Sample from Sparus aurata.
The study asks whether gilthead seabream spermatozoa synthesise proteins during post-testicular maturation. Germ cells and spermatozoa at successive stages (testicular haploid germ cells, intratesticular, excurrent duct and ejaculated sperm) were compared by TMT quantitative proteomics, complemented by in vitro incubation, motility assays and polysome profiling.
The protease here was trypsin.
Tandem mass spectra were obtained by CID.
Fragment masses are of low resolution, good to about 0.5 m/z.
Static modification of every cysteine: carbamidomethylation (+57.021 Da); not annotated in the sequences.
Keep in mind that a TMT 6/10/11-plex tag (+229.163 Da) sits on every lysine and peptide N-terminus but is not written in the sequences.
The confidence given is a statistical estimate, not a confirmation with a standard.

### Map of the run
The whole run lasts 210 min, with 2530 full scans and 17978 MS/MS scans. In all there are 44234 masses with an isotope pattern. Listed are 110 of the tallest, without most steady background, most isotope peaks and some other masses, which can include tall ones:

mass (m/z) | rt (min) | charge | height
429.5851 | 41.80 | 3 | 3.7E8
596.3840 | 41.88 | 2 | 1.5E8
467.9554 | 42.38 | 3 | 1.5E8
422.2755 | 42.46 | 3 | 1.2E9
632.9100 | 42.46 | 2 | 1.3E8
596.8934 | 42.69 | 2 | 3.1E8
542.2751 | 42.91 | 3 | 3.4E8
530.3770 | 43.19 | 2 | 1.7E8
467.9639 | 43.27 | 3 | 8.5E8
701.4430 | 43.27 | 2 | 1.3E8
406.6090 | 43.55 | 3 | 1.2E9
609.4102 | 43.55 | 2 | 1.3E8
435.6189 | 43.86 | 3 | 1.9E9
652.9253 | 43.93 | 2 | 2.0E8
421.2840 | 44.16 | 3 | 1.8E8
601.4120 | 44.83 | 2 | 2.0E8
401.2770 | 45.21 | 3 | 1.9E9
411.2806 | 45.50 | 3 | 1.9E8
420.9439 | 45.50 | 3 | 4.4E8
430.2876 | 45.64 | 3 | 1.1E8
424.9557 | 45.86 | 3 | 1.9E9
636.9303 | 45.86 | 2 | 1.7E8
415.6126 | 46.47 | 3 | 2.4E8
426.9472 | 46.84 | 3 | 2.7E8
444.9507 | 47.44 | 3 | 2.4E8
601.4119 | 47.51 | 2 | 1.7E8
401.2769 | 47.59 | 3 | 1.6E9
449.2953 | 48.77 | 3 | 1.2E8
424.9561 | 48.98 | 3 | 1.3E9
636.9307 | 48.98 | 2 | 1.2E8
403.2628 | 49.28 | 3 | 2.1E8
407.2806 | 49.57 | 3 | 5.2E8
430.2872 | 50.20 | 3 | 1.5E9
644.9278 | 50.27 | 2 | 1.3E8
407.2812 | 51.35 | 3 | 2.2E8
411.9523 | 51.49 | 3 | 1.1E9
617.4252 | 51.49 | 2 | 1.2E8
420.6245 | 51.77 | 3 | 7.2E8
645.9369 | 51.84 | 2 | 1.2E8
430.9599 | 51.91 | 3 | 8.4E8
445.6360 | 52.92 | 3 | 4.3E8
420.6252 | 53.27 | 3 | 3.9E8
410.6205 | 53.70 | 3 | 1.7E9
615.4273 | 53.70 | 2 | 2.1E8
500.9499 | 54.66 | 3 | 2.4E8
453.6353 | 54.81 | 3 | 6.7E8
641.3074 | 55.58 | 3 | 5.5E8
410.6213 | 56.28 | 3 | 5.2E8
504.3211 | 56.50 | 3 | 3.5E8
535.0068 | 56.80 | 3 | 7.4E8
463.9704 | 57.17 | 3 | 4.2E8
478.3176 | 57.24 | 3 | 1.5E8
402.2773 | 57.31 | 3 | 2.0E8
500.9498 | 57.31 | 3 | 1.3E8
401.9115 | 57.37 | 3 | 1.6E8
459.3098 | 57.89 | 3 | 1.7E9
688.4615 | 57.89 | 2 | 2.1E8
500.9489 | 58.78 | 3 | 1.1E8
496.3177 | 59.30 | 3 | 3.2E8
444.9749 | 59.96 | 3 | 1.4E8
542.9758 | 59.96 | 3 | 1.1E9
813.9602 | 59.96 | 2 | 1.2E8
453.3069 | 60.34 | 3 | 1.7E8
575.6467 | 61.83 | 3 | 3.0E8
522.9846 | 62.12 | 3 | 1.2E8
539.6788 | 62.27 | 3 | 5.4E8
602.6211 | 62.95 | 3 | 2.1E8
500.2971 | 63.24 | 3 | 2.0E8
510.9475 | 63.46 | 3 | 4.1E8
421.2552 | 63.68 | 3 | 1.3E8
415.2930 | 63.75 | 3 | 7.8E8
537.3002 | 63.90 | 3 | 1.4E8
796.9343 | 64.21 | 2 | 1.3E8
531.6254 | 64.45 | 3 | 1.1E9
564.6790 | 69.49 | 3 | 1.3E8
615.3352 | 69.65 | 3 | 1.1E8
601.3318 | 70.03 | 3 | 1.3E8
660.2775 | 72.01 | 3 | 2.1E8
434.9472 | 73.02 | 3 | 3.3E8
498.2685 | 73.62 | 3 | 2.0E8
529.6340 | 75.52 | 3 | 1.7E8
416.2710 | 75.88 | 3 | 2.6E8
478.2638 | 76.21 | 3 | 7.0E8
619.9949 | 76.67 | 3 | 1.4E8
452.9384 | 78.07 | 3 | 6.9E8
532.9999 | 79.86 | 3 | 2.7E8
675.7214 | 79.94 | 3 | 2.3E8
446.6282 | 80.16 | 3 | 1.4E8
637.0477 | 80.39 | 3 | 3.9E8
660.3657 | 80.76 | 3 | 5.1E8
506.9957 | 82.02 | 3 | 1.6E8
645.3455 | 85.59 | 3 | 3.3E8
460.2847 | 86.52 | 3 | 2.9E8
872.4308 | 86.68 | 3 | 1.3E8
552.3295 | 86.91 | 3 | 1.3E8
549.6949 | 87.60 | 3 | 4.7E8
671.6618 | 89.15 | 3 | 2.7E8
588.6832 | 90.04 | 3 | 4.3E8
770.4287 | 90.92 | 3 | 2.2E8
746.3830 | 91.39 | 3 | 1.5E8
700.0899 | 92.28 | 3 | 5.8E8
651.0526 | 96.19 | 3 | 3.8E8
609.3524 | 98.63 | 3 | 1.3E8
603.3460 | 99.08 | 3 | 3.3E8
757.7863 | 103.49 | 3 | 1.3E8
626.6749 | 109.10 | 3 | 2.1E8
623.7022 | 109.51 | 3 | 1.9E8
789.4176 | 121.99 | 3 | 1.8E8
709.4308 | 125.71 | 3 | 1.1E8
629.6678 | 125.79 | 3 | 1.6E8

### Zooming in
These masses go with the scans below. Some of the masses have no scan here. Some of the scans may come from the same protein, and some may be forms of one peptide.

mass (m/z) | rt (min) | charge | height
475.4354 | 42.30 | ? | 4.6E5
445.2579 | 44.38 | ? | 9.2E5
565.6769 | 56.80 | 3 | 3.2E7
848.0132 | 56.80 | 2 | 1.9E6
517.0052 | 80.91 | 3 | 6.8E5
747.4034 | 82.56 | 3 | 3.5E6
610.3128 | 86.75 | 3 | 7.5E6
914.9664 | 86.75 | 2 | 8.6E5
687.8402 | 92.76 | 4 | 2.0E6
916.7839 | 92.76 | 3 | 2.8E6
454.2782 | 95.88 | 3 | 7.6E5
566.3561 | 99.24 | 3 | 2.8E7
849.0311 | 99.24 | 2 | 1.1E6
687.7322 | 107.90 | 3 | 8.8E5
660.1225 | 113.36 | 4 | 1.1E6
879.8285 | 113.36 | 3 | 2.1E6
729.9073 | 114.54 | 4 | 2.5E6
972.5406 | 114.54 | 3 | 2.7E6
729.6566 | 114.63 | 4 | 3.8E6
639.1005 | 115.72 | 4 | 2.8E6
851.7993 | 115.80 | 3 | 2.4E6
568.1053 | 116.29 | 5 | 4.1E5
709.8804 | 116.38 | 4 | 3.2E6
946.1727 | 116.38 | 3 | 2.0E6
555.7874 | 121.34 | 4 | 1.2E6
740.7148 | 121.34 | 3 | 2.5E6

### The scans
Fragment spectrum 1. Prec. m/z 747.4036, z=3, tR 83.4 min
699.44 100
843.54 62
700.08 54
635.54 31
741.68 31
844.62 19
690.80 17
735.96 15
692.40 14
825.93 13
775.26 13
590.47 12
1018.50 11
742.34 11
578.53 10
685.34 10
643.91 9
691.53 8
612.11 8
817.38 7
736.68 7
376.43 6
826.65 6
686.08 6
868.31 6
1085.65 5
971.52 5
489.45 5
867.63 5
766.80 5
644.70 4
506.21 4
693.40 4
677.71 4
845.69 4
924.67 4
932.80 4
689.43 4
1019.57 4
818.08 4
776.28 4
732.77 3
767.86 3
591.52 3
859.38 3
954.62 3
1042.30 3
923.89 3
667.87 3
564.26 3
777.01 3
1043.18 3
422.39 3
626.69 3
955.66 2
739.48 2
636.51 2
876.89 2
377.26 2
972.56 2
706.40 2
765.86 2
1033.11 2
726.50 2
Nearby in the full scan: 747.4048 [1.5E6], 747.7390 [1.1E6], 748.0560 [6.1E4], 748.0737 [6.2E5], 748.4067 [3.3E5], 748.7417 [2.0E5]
Peak annotations: y1+ at 376.43 | y2+ at 489.45 | y3+ at 590.47 | y4+ at 689.43 | y6+ at 843.54 | y7+ at 971.52 | y8+ at 1085.65 | y9++ at 612.11 | y12++ at 775.26 | b2+ at 506.21 | b4+ at 692.40 | b7+ at 1018.50 | b8++ at 578.53 | b9++ at 635.54 | b10++ at 699.44 | b13++ at 825.93 | b10-H2O++ or b10-NH3++ at 690.80 | precursor-H2O+++ at 741.68 | y3+ isotope at 591.52 | b4+ isotope at 693.40 | y6+ isotope at 844.62 | y7+ isotope at 972.56 | b7+ isotope at 1019.57
Call: FEGEPTQHNQPGVTLK, 99%

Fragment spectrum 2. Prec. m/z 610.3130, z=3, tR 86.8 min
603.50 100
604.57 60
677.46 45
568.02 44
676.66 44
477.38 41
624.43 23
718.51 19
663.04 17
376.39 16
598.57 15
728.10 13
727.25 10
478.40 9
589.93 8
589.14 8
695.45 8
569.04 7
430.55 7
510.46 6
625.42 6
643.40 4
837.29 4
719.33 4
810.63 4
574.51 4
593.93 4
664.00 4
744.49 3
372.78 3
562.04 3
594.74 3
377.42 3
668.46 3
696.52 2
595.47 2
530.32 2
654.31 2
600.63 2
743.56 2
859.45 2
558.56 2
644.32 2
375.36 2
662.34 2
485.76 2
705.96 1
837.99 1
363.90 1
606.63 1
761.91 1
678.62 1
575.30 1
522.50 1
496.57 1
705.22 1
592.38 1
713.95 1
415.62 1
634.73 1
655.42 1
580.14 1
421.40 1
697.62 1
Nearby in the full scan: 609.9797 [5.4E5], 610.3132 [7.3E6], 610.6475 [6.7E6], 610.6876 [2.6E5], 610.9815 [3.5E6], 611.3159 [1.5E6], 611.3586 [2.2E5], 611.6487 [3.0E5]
Peak annotations: y1+ at 376.39 | y2+ at 477.38 | y3+ at 624.43 | y4+ at 695.45 | y5+ at 810.63 | y8++ at 593.93 | b2+ at 530.32 | b3+ at 643.40 | b4+ at 744.49 | b4++ at 372.78 | b6++ at 510.46 | b7++ at 568.02 | b8++ at 603.50 | b9++ at 676.66 | b10++ at 727.25 | b10-H2O++ at 718.51 | y1+ isotope at 377.42 | y2+ isotope at 478.40 | b3+ isotope at 644.32 | y4+ isotope at 696.52
Call: YHITDCDAFTK, 99%

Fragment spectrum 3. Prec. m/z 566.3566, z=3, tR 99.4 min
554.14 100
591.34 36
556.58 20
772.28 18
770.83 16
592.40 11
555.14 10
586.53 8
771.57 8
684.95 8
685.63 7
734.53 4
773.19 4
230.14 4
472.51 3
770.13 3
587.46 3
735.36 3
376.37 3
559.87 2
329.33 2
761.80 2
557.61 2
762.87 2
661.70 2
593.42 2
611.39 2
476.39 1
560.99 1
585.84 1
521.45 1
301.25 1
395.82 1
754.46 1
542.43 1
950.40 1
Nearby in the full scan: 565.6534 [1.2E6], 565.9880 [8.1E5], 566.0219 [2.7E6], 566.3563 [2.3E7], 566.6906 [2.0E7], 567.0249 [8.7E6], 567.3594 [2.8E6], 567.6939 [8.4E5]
Peak annotations: y1+ at 376.37 | y3+ at 586.53 | y5++ at 554.14 | y7++ at 684.95 | b1+ at 329.33 | b2+ at 476.39 | b3+ at 591.34 | b4+ at 754.46 | b5++ at 556.58 | b7++ at 661.70 | y3+ isotope at 587.46 | b3+ isotope at 592.40
Call: VFDYKPLK, 99%

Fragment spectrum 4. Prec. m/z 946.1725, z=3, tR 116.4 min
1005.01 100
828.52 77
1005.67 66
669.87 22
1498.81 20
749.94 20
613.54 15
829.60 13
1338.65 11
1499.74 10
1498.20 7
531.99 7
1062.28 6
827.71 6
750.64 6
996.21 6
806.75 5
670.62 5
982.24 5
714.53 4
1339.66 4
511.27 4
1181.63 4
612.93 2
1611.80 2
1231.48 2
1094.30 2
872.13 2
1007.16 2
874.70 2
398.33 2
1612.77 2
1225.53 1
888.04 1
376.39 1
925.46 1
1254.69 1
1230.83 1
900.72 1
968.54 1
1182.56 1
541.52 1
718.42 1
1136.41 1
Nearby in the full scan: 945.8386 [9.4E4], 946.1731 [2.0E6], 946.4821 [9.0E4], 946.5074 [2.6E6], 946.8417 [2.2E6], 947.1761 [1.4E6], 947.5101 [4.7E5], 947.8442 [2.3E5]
Peak annotations: y4+ at 714.53 | y8+ at 1181.63 | y11+ at 1498.81 | y11++ at 749.94 | y12+ at 1611.80 | y12++ at 806.75 | y15++ at 1005.01 | b8++ at 531.99 | b9++ at 613.54 | b10+ at 1338.65 | b10++ at 669.87 | b16++ at 982.24 | b17++ at 1062.28 | b20++ at 1231.48 | y15-H2O++ at 996.21 | b6+ or b13++ at 828.52 | y8+ isotope at 1182.56 | b10+ isotope at 1339.66 | y11+ isotope at 1499.74 | y12+ isotope at 1612.77
Call: VLVTADPHYIPGYSGYCPQLK, 99%

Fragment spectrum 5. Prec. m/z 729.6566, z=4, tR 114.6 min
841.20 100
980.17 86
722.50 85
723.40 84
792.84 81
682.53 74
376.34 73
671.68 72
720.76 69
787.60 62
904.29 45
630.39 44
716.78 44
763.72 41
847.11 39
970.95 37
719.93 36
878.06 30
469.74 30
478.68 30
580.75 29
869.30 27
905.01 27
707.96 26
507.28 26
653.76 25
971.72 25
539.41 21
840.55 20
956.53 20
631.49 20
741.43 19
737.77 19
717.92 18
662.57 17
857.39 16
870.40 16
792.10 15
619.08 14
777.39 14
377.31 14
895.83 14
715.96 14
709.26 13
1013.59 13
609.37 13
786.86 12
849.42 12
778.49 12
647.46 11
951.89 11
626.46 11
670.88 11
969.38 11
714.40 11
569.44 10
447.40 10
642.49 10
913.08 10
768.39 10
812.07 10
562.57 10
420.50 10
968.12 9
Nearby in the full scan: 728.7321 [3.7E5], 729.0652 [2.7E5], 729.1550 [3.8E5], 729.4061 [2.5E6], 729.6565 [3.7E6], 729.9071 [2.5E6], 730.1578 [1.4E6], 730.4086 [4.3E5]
Peak annotations: y1+ at 376.34 | y2+ at 539.41 | y3+ at 626.46 | y4+ at 741.43 | y10++ at 849.42 | y11++ at 878.06 | y13++ at 980.17 | y15+++ at 720.76 | b4+ at 642.49 | b6+ at 857.39 | b7+ at 956.53 | b8+ at 1013.59 | b13++ at 787.60 | b10++ or y3-NH3+ at 609.37 | b6-NH3+ or y10-H2O++ at 840.55 | y1+ isotope at 377.31
Call: LTVVNTVGFGDQINKEDSYK as its M+1 isotope, 99%

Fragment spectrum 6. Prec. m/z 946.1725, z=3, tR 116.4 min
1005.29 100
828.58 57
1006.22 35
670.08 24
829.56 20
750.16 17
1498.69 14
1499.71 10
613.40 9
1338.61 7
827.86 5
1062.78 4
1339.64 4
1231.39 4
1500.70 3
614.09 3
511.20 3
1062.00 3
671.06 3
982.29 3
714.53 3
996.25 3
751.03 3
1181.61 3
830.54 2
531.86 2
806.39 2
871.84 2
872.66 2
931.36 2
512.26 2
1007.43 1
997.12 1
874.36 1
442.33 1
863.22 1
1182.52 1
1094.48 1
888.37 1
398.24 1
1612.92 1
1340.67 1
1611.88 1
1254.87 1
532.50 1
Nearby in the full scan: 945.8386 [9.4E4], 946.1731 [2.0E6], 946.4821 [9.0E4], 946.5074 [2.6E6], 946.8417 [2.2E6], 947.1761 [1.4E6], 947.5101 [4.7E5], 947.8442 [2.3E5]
The same precursor as scan 4 and at about the same time. Shared peaks include that scan's b17++, b20++, y4+, y8+, y11+, y11++, y12+ and y15++.
Peak annotations: y4+ at 714.53 | y8+ at 1181.61 | y11+ at 1498.69 | y11++ at 750.16 | y12+ at 1611.88 | y15++ at 1005.29 | b8++ at 531.86 | b9++ at 613.40 | b10+ at 1338.61 | b10++ at 670.08 | b16++ at 982.29 | b17++ at 1062.00 | b20++ at 1231.39 | y15-H2O++ at 996.25 | b6+ or b13++ at 828.58 | y8+ isotope at 1182.52 | b10+ isotope at 1339.64 | y11+ isotope at 1499.71 | y12+ isotope at 1612.92
Call: VLVTADPHYIPGYSGYCPQLK, 99%

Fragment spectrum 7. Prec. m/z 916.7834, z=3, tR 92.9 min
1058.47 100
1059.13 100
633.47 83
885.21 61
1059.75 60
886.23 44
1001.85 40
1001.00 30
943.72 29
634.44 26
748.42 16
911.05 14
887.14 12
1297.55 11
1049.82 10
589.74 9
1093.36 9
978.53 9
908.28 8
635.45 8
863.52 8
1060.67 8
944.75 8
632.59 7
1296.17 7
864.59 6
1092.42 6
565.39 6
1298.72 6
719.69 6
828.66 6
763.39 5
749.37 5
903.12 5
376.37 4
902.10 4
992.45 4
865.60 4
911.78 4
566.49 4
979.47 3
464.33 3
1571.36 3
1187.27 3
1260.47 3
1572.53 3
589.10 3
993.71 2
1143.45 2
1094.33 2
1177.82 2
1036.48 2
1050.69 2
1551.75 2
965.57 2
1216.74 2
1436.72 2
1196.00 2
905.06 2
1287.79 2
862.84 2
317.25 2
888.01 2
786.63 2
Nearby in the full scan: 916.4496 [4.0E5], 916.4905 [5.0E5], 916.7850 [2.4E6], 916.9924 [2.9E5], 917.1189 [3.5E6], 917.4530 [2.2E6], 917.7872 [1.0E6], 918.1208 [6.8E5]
Peak annotations: y1+ at 376.37 | y3+ at 633.47 | y4+ at 748.42 | y5+ at 863.52 | y6+ at 978.53 | y13++ at 993.71 | y17++ at 1216.74 | b1+ at 317.25 | b2+ at 464.33 | b3+ at 565.39 | b7+ at 1177.82 | b7++ at 589.74 | b9++ at 719.69 | b11++ at 828.66 | b13++ at 943.72 | b14++ at 1001.00 | b15++ at 1058.47 | b17++ at 1187.27 | b15-H2O++ at 1049.82 | precursor-H2O+++ at 911.05 | y3+ isotope at 634.44 | y4+ isotope at 749.37 | y6+ isotope at 979.47
Call: SFTPTGKPYSMDDDDPCK, 99%

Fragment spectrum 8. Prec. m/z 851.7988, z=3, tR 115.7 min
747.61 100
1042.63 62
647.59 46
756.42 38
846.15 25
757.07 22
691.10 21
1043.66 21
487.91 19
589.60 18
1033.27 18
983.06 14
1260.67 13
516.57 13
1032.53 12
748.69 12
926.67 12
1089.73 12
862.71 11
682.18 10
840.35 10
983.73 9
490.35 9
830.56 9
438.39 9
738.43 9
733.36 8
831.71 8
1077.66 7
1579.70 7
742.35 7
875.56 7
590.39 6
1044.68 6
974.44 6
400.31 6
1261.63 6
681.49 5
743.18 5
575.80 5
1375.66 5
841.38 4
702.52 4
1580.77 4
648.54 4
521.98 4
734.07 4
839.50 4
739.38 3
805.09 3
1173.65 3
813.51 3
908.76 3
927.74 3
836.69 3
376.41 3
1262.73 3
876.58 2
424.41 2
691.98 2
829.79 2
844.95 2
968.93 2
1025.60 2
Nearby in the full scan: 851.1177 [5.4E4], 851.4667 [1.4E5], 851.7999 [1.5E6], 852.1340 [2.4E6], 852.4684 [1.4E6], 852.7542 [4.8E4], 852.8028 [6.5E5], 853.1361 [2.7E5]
Peak annotations: y1+ at 376.41 | y2+ at 490.35 | y4+ at 702.52 | y5+ at 830.56 | y7+ at 1042.63 | y7++ at 521.98 | y8+ at 1173.65 | y9+ at 1260.67 | y10+ at 1375.66 | y12+ at 1579.70 | y13++ at 840.35 | y14++ at 908.76 | y18++ at 1077.66 | b2+ at 400.31 | b5+ at 681.49 | b6+ at 738.43 | b7+ at 875.56 | b7++ at 438.39 | b8++ at 487.91 | b9++ at 516.57 | b11++ at 647.59 | b12++ at 691.10 | b13++ at 756.42 | b14++ at 805.09 | b15++ at 862.71 | b16++ at 926.67 | b17++ at 983.06 | b18++ at 1032.53 | b19++ at 1089.73 | y5-NH3+ at 813.51 | y7-NH3+ at 1025.60 | b12-H2O++ at 682.18 | b13-H2O++ at 747.61 | y3+ or b10++ at 589.60 | precursor-H2O+++ at 846.15 | b6+ isotope at 739.38 | b7+ isotope at 876.58 | y7+ isotope at 1043.66 | y9+ isotope at 1261.63 | y12+ isotope at 1580.77
Call: AVPLAGHVGFDSMPDQLVNK, 99%

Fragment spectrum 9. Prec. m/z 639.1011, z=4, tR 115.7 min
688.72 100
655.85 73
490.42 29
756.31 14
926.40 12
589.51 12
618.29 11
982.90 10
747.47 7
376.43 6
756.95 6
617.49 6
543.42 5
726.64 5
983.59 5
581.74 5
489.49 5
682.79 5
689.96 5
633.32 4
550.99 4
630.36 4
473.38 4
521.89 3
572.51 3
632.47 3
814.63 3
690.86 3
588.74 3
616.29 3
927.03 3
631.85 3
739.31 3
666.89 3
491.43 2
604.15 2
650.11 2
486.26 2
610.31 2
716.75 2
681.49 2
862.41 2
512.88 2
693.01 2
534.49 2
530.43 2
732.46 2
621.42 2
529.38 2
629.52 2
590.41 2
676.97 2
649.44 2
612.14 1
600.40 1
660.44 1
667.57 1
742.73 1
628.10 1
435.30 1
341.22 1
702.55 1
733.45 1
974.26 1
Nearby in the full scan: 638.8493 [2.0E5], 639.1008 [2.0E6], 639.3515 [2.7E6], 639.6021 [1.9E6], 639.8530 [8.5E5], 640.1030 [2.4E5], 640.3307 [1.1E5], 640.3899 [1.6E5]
The same neutral mass as scan 8, at another charge and at about the same time. The peaks in common include scan 8's b13++, b16++, b17++, y1+ and y2+.
Peak annotations: y1+ at 376.43 | y2+ at 490.42 | y3+ at 589.51 | y10++ at 688.72 | b13++ at 756.31 | b16++ at 926.40 | b17++ at 982.90 | y2+ isotope at 491.43 | y3+ isotope at 590.41
Call: AVPLAGHVGFDSMPDQLVNK, 99%

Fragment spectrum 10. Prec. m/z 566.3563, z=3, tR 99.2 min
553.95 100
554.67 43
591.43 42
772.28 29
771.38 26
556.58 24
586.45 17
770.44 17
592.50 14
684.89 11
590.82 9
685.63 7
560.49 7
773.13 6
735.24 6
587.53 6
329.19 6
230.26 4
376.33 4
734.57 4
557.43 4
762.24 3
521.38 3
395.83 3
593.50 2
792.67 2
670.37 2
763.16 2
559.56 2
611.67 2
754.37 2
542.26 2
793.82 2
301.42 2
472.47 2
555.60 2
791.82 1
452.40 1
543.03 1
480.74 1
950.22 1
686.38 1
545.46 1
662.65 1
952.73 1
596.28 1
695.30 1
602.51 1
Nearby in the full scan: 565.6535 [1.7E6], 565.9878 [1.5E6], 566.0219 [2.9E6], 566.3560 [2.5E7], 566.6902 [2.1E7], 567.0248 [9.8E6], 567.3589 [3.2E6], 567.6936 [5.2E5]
Same precursor as scan 3 and at about the same time. Recurring here: scan 3's b1+, b3+, b5++, y1+, y3+, y5++ and y7++.
Peak annotations: y1+ at 376.33 | y3+ at 586.45 | y5++ at 553.95 | y6++ at 611.67 | y7++ at 684.89 | b1+ at 329.19 | b3+ at 591.43 | b5++ at 556.58 | precursor-H2O+++ at 560.49 | y3+ isotope at 587.53 | b3+ isotope at 592.50
Call: VFDYKPLK, 99%

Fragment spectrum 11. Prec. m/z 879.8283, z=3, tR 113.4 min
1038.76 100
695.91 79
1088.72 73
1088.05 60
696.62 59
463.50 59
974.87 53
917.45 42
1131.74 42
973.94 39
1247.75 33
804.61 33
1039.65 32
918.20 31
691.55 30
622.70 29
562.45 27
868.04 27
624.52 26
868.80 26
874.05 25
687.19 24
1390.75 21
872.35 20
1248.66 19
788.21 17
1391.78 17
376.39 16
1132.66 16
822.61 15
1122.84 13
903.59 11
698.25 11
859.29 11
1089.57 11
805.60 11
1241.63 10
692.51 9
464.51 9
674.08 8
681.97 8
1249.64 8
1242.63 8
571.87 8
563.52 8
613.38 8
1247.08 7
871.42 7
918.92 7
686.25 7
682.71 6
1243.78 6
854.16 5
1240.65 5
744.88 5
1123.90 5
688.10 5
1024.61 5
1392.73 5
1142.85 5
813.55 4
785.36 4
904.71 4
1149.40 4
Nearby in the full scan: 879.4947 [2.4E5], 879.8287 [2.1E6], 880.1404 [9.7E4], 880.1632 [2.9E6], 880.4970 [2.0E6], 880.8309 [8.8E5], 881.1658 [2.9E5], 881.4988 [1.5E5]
Peak annotations: y1+ at 376.39 | y2+ at 463.50 | y3+ at 562.45 | y4+ at 691.55 | y5+ at 804.61 | y6+ at 903.59 | y9+ at 1247.75 | y9++ at 624.52 | y10++ at 698.25 | b6+ at 1142.85 | b6++ at 571.87 | b7++ at 622.70 | b8+ at 1390.75 | b8++ at 695.91 | b10++ at 788.21 | b11++ at 868.04 | b12++ at 917.45 | b13++ at 973.94 | b14++ at 1038.76 | b15++ at 1088.05 | b16++ at 1131.74 | b2-H2O+ at 682.71 | b8-H2O++ at 687.19 | b16-H2O++ at 1122.84 | precursor-H2O+++ at 874.05 | y2+ isotope at 464.51 | y3+ isotope at 563.52 | y4+ isotope at 692.51 | y5+ isotope at 805.60 | y6+ isotope at 904.71 | y9+ isotope at 1248.66 | b8+ isotope at 1391.78
Call: IKPESETFPSCVLEVSK, 99%

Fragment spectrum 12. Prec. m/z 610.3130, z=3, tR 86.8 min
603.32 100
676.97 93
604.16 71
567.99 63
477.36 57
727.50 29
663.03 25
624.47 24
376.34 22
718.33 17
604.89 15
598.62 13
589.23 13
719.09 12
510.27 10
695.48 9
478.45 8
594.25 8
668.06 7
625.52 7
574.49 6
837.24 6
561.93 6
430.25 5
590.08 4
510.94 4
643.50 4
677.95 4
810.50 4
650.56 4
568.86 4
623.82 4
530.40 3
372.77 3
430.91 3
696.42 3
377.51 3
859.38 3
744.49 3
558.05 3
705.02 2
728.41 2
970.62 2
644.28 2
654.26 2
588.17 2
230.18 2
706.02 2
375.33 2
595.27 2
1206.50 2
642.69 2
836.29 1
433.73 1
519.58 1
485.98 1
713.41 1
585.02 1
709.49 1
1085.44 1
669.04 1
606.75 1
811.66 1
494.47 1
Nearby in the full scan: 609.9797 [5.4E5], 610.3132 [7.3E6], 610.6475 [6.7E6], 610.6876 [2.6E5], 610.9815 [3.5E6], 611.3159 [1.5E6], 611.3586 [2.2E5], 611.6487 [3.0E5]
Same precursor as scan 2 and at about the same time. Shared peaks include scan 2's b8++, b9++, b10++, y1+, y2+, y3+, y4+ and y5+.
Peak annotations: y1+ at 376.34 | y2+ at 477.36 | y3+ at 624.47 | y4+ at 695.48 | y5+ at 810.50 | y6+ at 970.62 | y9++ at 650.56 | b2+ at 530.40 | b3+ at 643.50 | b4+ at 744.49 | b4++ at 372.77 | b5+ at 859.38 | b5++ at 430.25 | b6++ at 510.27 | b7++ at 567.99 | b8++ at 603.32 | b9++ at 676.97 | b10++ at 727.50 | b9-H2O++ at 668.06 | b10-H2O++ at 718.33 | y1+ isotope at 377.51 | y2+ isotope at 478.45 | y3+ isotope at 625.52 | y4+ isotope at 696.42 | y5+ isotope at 811.66
Call: YHITDCDAFTK, 99%

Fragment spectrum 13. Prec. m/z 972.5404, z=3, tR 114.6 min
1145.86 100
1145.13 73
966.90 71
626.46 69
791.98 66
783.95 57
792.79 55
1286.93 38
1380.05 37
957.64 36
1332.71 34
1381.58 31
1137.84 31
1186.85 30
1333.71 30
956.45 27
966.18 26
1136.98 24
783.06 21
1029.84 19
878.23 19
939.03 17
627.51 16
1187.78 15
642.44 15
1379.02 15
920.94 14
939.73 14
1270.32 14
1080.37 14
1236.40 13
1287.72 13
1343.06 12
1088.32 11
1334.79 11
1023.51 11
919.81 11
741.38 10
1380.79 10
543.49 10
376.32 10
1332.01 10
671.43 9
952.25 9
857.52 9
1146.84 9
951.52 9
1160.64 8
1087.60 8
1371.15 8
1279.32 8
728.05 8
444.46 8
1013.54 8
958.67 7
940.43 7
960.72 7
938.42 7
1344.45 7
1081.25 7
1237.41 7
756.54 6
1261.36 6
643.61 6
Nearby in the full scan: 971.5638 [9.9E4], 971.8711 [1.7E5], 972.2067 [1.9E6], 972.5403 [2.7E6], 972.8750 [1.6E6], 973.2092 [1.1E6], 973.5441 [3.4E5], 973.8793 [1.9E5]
Peak annotations: y1+ at 376.32 | y3+ at 626.46 | y4+ at 741.38 | y7++ at 671.43 | y8++ at 728.05 | y11++ at 878.23 | y12++ at 951.52 | y14++ at 1029.84 | y15++ at 1080.37 | y17++ at 1186.85 | y18++ at 1236.40 | y19++ at 1286.93 | b2+ at 444.46 | b3+ at 543.49 | b4+ at 642.44 | b5+ at 756.54 | b6+ at 857.52 | b7+ at 956.45 | b8+ at 1013.54 | b9+ at 1160.64 | b11+ at 1332.71 | b15++ at 1023.51 | b16++ at 1087.60 | b17++ at 1145.13 | b19++ at 1270.32 | b19-H2O++ at 1261.36 | precursor-H2O+++ at 966.18 | y3+ isotope at 627.51 | b4+ isotope at 643.61 | b11+ isotope at 1333.71
Call: LTVVNTVGFGDQINKEDSYK as its M+1 isotope, 99%

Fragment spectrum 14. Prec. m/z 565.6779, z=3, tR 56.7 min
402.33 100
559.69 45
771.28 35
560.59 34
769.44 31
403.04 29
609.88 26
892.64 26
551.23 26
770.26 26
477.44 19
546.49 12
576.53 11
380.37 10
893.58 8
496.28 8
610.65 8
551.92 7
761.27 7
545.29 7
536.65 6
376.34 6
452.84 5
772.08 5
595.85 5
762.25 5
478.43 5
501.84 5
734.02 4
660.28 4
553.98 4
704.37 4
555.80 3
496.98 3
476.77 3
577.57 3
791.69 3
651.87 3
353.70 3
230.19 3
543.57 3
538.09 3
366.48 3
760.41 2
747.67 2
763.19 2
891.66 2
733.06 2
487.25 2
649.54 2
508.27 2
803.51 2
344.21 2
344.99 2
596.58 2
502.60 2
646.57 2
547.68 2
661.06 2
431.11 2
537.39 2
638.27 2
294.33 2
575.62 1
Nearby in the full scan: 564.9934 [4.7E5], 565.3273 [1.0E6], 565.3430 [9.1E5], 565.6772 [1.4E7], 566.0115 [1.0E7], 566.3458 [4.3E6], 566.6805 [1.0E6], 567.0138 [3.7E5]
Peak annotations: y1+ at 376.34 | y2+ at 477.44 | y3+ at 576.53 | y5+ at 791.69 | y6+ at 892.64 | b3++ at 402.33 | b4++ at 452.84 | b5++ at 496.28 | b7++ at 609.88 | y2+ isotope at 478.43 | y3+ isotope at 577.57 | y6+ isotope at 893.58
Call: KTDTSQVTK, 99%

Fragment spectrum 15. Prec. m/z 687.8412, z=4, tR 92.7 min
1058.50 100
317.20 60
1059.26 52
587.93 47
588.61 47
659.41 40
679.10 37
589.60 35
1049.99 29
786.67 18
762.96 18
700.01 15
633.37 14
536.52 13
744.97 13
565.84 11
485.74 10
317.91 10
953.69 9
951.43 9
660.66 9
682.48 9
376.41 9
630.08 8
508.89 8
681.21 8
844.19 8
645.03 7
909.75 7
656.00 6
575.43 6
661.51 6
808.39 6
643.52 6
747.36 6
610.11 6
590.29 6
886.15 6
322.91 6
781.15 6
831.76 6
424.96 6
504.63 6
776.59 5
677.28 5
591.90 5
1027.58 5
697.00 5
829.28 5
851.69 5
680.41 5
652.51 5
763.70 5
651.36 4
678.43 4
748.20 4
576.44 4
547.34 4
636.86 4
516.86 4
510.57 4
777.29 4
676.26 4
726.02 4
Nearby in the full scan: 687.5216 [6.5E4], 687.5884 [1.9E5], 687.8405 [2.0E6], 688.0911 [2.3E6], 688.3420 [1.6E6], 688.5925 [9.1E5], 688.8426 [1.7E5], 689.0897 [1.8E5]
The same neutral mass as scan 7, at another charge and at about the same time. Shared peaks include that scan's b1+, b15++, y1+ and y3+.
Peak annotations: y1+ at 376.41 | y2+ at 536.52 | y3+ at 633.37 | y11++ at 786.67 | b1+ at 317.20 | b10++ at 762.96 | b12++ at 886.15 | b15++ at 1058.50 | b15-NH3++ or b15-H2O++ at 1049.99
Call: SFTPTGKPYSMDDDDPCK, 99%

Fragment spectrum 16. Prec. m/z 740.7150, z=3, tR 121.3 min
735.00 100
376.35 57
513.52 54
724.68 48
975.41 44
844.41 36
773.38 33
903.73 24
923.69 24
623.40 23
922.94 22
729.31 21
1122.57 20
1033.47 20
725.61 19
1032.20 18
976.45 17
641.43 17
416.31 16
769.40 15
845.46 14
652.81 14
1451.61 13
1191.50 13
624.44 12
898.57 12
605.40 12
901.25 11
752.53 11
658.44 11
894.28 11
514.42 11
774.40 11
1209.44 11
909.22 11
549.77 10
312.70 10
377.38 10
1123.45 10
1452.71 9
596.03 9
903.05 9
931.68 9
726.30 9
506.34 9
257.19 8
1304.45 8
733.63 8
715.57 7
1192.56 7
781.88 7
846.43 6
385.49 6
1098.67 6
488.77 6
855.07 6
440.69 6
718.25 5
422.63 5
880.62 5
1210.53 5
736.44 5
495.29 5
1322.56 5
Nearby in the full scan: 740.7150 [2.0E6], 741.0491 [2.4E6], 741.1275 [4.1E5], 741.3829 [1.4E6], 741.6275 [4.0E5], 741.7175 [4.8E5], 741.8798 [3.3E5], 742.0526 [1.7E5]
Peak annotations: y1+ at 376.35 | y2+ at 513.52 | y2++ at 257.19 | y3+ at 641.43 | y4+ at 769.40 | y4++ at 385.49 | y5+ at 898.57 | y6++ at 506.34 | y7+ at 1098.67 | y7++ at 549.77 | y10++ at 724.68 | y13++ at 903.05 | b2+ at 416.31 | b4+ at 658.44 | b5+ at 773.38 | b6+ at 844.41 | b7+ at 975.41 | b8+ at 1122.57 | b9+ at 1209.44 | b9++ at 605.40 | b10+ at 1322.56 | b11+ at 1451.61 | b11++ at 726.30 | b14++ at 922.94 | y2-H2O+ at 495.29 | y4-NH3+ at 752.53 | y5-H2O+ at 880.62 | y10-H2O++ at 715.57 | b9-H2O+ at 1191.50 | b10-H2O++ at 652.81 | y8++ or y3-H2O+ at 623.40 | precursor-H2O+++ at 735.00 | y1+ isotope at 377.38 | y2+ isotope at 514.42 | b5+ isotope at 774.40 | b6+ isotope at 845.46 | b7+ isotope at 976.45 | b8+ isotope at 1123.45 | b9-H2O+ isotope at 1192.56 | b9+ isotope at 1210.53 | b11+ isotope at 1452.71
Call: ADLEDAMFSLEQQHK, 99%

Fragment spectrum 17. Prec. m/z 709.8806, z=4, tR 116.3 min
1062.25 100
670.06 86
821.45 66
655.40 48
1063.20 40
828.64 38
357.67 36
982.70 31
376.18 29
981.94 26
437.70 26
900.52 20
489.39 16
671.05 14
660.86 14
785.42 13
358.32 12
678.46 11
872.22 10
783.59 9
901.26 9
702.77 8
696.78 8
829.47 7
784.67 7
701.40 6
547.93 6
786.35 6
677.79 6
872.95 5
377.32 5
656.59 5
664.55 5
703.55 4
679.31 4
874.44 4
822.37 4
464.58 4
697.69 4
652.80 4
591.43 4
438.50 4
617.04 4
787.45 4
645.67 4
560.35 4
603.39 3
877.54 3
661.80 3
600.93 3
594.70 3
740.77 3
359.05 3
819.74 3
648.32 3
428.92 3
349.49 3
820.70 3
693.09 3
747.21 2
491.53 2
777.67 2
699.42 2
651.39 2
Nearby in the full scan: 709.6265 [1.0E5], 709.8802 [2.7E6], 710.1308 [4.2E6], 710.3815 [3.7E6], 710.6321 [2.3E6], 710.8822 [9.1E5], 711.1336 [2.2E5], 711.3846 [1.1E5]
Peak annotations: y1+ at 376.18 | y2+ at 489.39 | y5+ at 874.44 | y5++ at 437.70 | y10++ at 701.40 | b10++ at 670.06 | b14++ at 872.22 | b15++ at 900.52 | b16++ at 981.94 | b10-H2O++ at 660.86 | b13++ or b6+ at 828.64 | b17++ or y16++ at 1062.25 | y1+ isotope at 377.32
Call: VLVTADPHYIPGYSGYCPQLK, 99%

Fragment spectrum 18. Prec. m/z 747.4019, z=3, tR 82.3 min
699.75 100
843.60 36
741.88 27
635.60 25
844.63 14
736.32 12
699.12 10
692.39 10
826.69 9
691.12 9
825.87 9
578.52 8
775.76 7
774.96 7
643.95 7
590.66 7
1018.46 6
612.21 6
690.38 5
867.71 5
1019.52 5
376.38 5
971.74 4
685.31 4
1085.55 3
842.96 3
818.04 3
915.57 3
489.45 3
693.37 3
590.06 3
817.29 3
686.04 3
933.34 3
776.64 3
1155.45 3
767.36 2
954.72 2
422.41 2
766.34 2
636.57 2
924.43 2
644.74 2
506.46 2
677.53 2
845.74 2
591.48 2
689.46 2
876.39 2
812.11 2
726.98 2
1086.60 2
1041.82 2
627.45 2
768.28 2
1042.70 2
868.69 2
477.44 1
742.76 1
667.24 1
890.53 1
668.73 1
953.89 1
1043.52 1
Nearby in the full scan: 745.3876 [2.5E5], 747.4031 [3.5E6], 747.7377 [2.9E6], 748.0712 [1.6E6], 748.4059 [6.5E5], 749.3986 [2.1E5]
Same precursor as scan 1. The peaks in common include that scan's b9++, b10++, b13++, y1+, y2+, y6+, y7+ and y12++.
Peak annotations: y1+ at 376.38 | y2+ at 489.45 | y6+ at 843.60 | y7+ at 971.74 | y12++ at 774.96 | b2+ at 506.46 | b4+ at 692.39 | b7+ at 1018.46 | b8++ at 578.52 | b9++ at 635.60 | b10++ at 699.75 | b13++ at 825.87 | y7-NH3+ at 954.72 | precursor-H2O+++ at 741.88 | b4+ isotope at 693.37 | y6+ isotope at 844.63 | b7+ isotope at 1019.52
Call: FEGEPTQHNQPGVTLK, 99%

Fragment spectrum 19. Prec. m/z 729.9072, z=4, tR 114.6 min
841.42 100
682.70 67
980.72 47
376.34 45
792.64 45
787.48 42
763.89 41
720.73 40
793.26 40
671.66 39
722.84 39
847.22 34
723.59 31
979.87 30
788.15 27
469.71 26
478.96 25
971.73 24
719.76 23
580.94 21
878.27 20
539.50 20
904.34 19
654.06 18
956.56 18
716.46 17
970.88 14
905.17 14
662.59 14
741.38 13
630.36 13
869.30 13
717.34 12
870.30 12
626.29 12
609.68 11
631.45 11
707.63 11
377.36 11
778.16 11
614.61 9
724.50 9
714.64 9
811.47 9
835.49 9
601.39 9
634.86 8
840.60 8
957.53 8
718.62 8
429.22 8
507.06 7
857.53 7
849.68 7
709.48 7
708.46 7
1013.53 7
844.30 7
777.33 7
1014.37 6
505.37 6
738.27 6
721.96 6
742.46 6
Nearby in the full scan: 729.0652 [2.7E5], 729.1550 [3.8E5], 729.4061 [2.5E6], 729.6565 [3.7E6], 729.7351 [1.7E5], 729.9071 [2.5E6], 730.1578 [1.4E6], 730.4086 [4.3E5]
Peak annotations: y1+ at 376.34 | y2+ at 539.50 | y3+ at 626.29 | y4+ at 741.38 | y7++ at 671.66 | y10++ at 849.68 | y11++ at 878.27 | y13++ at 979.87 | y13+++ at 654.06 | y15+++ at 720.73 | b6+ at 857.53 | b7+ at 956.56 | b8+ at 1013.53 | b10++ at 609.68 | b13++ at 787.48 | y6++ or a4+ at 614.61 | b6-NH3+ or y10-H2O++ at 840.60 | y1+ isotope at 377.36 | y4+ isotope at 742.46 | b7+ isotope at 957.53
Call: LTVVNTVGFGDQINKEDSYK as its M+2 isotope, 95%

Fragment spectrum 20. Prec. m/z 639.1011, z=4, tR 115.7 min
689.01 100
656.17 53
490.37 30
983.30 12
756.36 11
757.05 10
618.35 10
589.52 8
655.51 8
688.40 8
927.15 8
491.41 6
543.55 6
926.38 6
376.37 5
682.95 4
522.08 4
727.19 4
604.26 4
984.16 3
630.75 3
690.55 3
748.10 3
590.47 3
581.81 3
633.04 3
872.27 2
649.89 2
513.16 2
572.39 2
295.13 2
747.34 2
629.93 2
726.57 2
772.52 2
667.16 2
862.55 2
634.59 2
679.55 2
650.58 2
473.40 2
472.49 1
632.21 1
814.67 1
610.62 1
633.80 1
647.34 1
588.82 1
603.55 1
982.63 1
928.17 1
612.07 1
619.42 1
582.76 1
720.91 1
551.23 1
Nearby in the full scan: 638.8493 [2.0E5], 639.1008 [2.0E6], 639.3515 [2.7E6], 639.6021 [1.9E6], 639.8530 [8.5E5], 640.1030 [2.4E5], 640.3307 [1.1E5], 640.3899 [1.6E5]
Same precursor as scan 9 and at about the same time. The peaks in common include that scan's b13++, b17++, y1+, y2+, y3+ and y10++.
Peak annotations: y1+ at 376.37 | y2+ at 490.37 | y3+ at 589.52 | y7++ at 522.08 | y10++ at 688.40 | b13++ at 756.36 | b17++ at 983.30 | y3-NH3+ at 572.39 | y2+ isotope at 491.41 | y3+ isotope at 590.47
Call: AVPLAGHVGFDSMPDQLVNK, 99%

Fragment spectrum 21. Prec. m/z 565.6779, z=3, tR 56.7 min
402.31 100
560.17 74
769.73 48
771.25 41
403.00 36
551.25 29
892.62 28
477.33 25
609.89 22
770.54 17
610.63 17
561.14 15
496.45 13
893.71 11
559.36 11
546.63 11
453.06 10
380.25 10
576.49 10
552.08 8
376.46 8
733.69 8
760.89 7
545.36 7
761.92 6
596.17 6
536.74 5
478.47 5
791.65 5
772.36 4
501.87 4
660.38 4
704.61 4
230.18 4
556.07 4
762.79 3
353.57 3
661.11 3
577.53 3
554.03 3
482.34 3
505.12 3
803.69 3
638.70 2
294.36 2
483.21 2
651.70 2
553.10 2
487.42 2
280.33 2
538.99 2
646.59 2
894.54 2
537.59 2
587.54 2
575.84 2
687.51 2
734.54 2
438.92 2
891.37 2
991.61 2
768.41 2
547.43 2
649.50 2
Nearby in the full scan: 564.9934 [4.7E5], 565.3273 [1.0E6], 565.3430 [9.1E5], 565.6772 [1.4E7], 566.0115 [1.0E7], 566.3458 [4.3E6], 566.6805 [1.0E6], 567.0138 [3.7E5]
Same precursor as scan 14 and at about the same time. Shared peaks include that scan's b4++, b5++, b7++, y1+, y2+, y3+, y5+ and y6+.
Peak annotations: y1+ at 376.46 | y2+ at 477.33 | y3+ at 576.49 | y4+ at 704.61 | y5+ at 791.65 | y6+ at 892.62 | b1+ at 587.54 | b1++ at 294.36 | b3+ at 803.69 | b3++ at 402.31 | b4++ at 453.06 | b5+ at 991.61 | b5++ at 496.45 | b7++ at 609.89 | b6-H2O++ at 551.25 | y3-NH3+ or a1+ at 559.36 | y2+ isotope at 478.47 | y3+ isotope at 577.53 | y6+ isotope at 893.71
Call: KTDTSQVTK, 99%

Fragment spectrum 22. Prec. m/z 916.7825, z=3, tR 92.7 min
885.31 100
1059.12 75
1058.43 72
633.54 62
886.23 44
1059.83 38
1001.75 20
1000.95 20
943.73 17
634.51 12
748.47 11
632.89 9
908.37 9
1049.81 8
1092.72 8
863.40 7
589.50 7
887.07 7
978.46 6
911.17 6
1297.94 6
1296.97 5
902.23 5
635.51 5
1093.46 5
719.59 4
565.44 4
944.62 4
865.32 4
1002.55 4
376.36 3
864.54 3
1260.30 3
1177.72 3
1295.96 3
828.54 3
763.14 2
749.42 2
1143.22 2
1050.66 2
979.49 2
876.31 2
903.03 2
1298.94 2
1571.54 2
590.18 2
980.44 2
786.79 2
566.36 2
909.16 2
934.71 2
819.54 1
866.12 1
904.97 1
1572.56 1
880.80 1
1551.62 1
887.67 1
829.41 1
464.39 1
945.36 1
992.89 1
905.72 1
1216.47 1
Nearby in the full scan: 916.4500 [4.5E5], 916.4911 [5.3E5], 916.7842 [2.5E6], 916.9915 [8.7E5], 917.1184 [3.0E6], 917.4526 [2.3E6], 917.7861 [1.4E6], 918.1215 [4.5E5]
The same precursor as scan 7 and at about the same time. Shared peaks include that scan's b13++, b14++, b15++, y1+, y3+, y4+, y5+ and y6+.
Peak annotations: y1+ at 376.36 | y3+ at 633.54 | y4+ at 748.47 | y5+ at 863.40 | y6+ at 978.46 | y7+ at 1093.46 | y11+ at 1571.54 | y15++ at 1092.72 | y16++ at 1143.22 | b3+ at 565.44 | b7+ at 1177.72 | b7++ at 589.50 | b9++ at 719.59 | b10++ at 763.14 | b11++ at 828.54 | b13++ at 943.73 | b14++ at 1000.95 | b15++ at 1058.43 | b3+ isotope at 566.36 | y3+ isotope at 634.51 | y4+ isotope at 749.42 | y5+ isotope at 864.54 | y6+ isotope at 979.49 | y11+ isotope at 1572.56
Call: SFTPTGKPYSMDDDDPCK, 99%

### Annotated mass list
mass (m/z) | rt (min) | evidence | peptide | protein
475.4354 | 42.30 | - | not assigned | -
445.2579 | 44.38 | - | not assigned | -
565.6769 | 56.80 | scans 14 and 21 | KTDTSQVTK | EFHC1
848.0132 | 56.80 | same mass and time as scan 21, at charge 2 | KTDTSQVTK | EFHC1
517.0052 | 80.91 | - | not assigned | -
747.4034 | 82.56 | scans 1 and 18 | FEGEPTQHNQPGVTLK | NKRF
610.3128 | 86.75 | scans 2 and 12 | YHITDCDAFTK | EFHC1
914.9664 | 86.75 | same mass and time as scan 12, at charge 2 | YHITDCDAFTK | EFHC1
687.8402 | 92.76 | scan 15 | SFTPTGKPYSMDDDDPCK | cimip2b
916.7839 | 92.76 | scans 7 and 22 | SFTPTGKPYSMDDDDPCK | cimip2b
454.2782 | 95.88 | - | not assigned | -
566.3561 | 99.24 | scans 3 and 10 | VFDYKPLK | cimip2b
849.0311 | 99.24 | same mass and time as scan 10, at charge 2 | VFDYKPLK | cimip2b
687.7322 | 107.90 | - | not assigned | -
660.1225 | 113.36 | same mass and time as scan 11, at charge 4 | IKPESETFPSCVLEVSK | EFHC1
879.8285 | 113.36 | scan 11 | IKPESETFPSCVLEVSK | EFHC1
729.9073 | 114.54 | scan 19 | LTVVNTVGFGDQINKEDSYK as its M+2 isotope | NKRF
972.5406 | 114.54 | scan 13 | LTVVNTVGFGDQINKEDSYK as its M+1 isotope | NKRF
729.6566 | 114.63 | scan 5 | LTVVNTVGFGDQINKEDSYK as its M+1 isotope | NKRF
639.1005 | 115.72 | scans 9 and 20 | AVPLAGHVGFDSMPDQLVNK | NKRF
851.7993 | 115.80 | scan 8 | AVPLAGHVGFDSMPDQLVNK | NKRF
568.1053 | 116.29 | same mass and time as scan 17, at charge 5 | VLVTADPHYIPGYSGYCPQLK | cimip2b
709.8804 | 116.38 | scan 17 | VLVTADPHYIPGYSGYCPQLK | cimip2b
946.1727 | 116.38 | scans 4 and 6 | VLVTADPHYIPGYSGYCPQLK | cimip2b
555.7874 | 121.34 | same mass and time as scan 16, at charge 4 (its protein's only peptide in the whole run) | ADLEDAMFSLEQQHK | Uncharacterized protein (A0A671UYZ0) (rests on one peptide)
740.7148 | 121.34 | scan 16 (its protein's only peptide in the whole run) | ADLEDAMFSLEQQHK | Uncharacterized protein (A0A671UYZ0) (rests on one peptide)

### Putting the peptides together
- Scans 1, 5, 8, 9, 13, 18, 19 and 20: 3 peptides of NFKB repressing factor (NKRF, A0A671X553). These scans cover residues 16-35, 67-82 and 97-116 of its 1229 residues.
- Scans 2, 11, 12, 14 and 21: 3 peptides of EF-hand domain (C-terminal) containing 1 (EFHC1, A0A671WIB1). These scans cover residues 182-192, 302-318 and 373-381 of its 560 residues.
- Scans 3, 4, 6, 7, 10, 15, 17 and 22: 3 peptides of Ciliary microtubule inner protein 2B (cimip2b, A0A671Y8A8). These scans cover residues 11-31 and 151-176 of its 278 residues.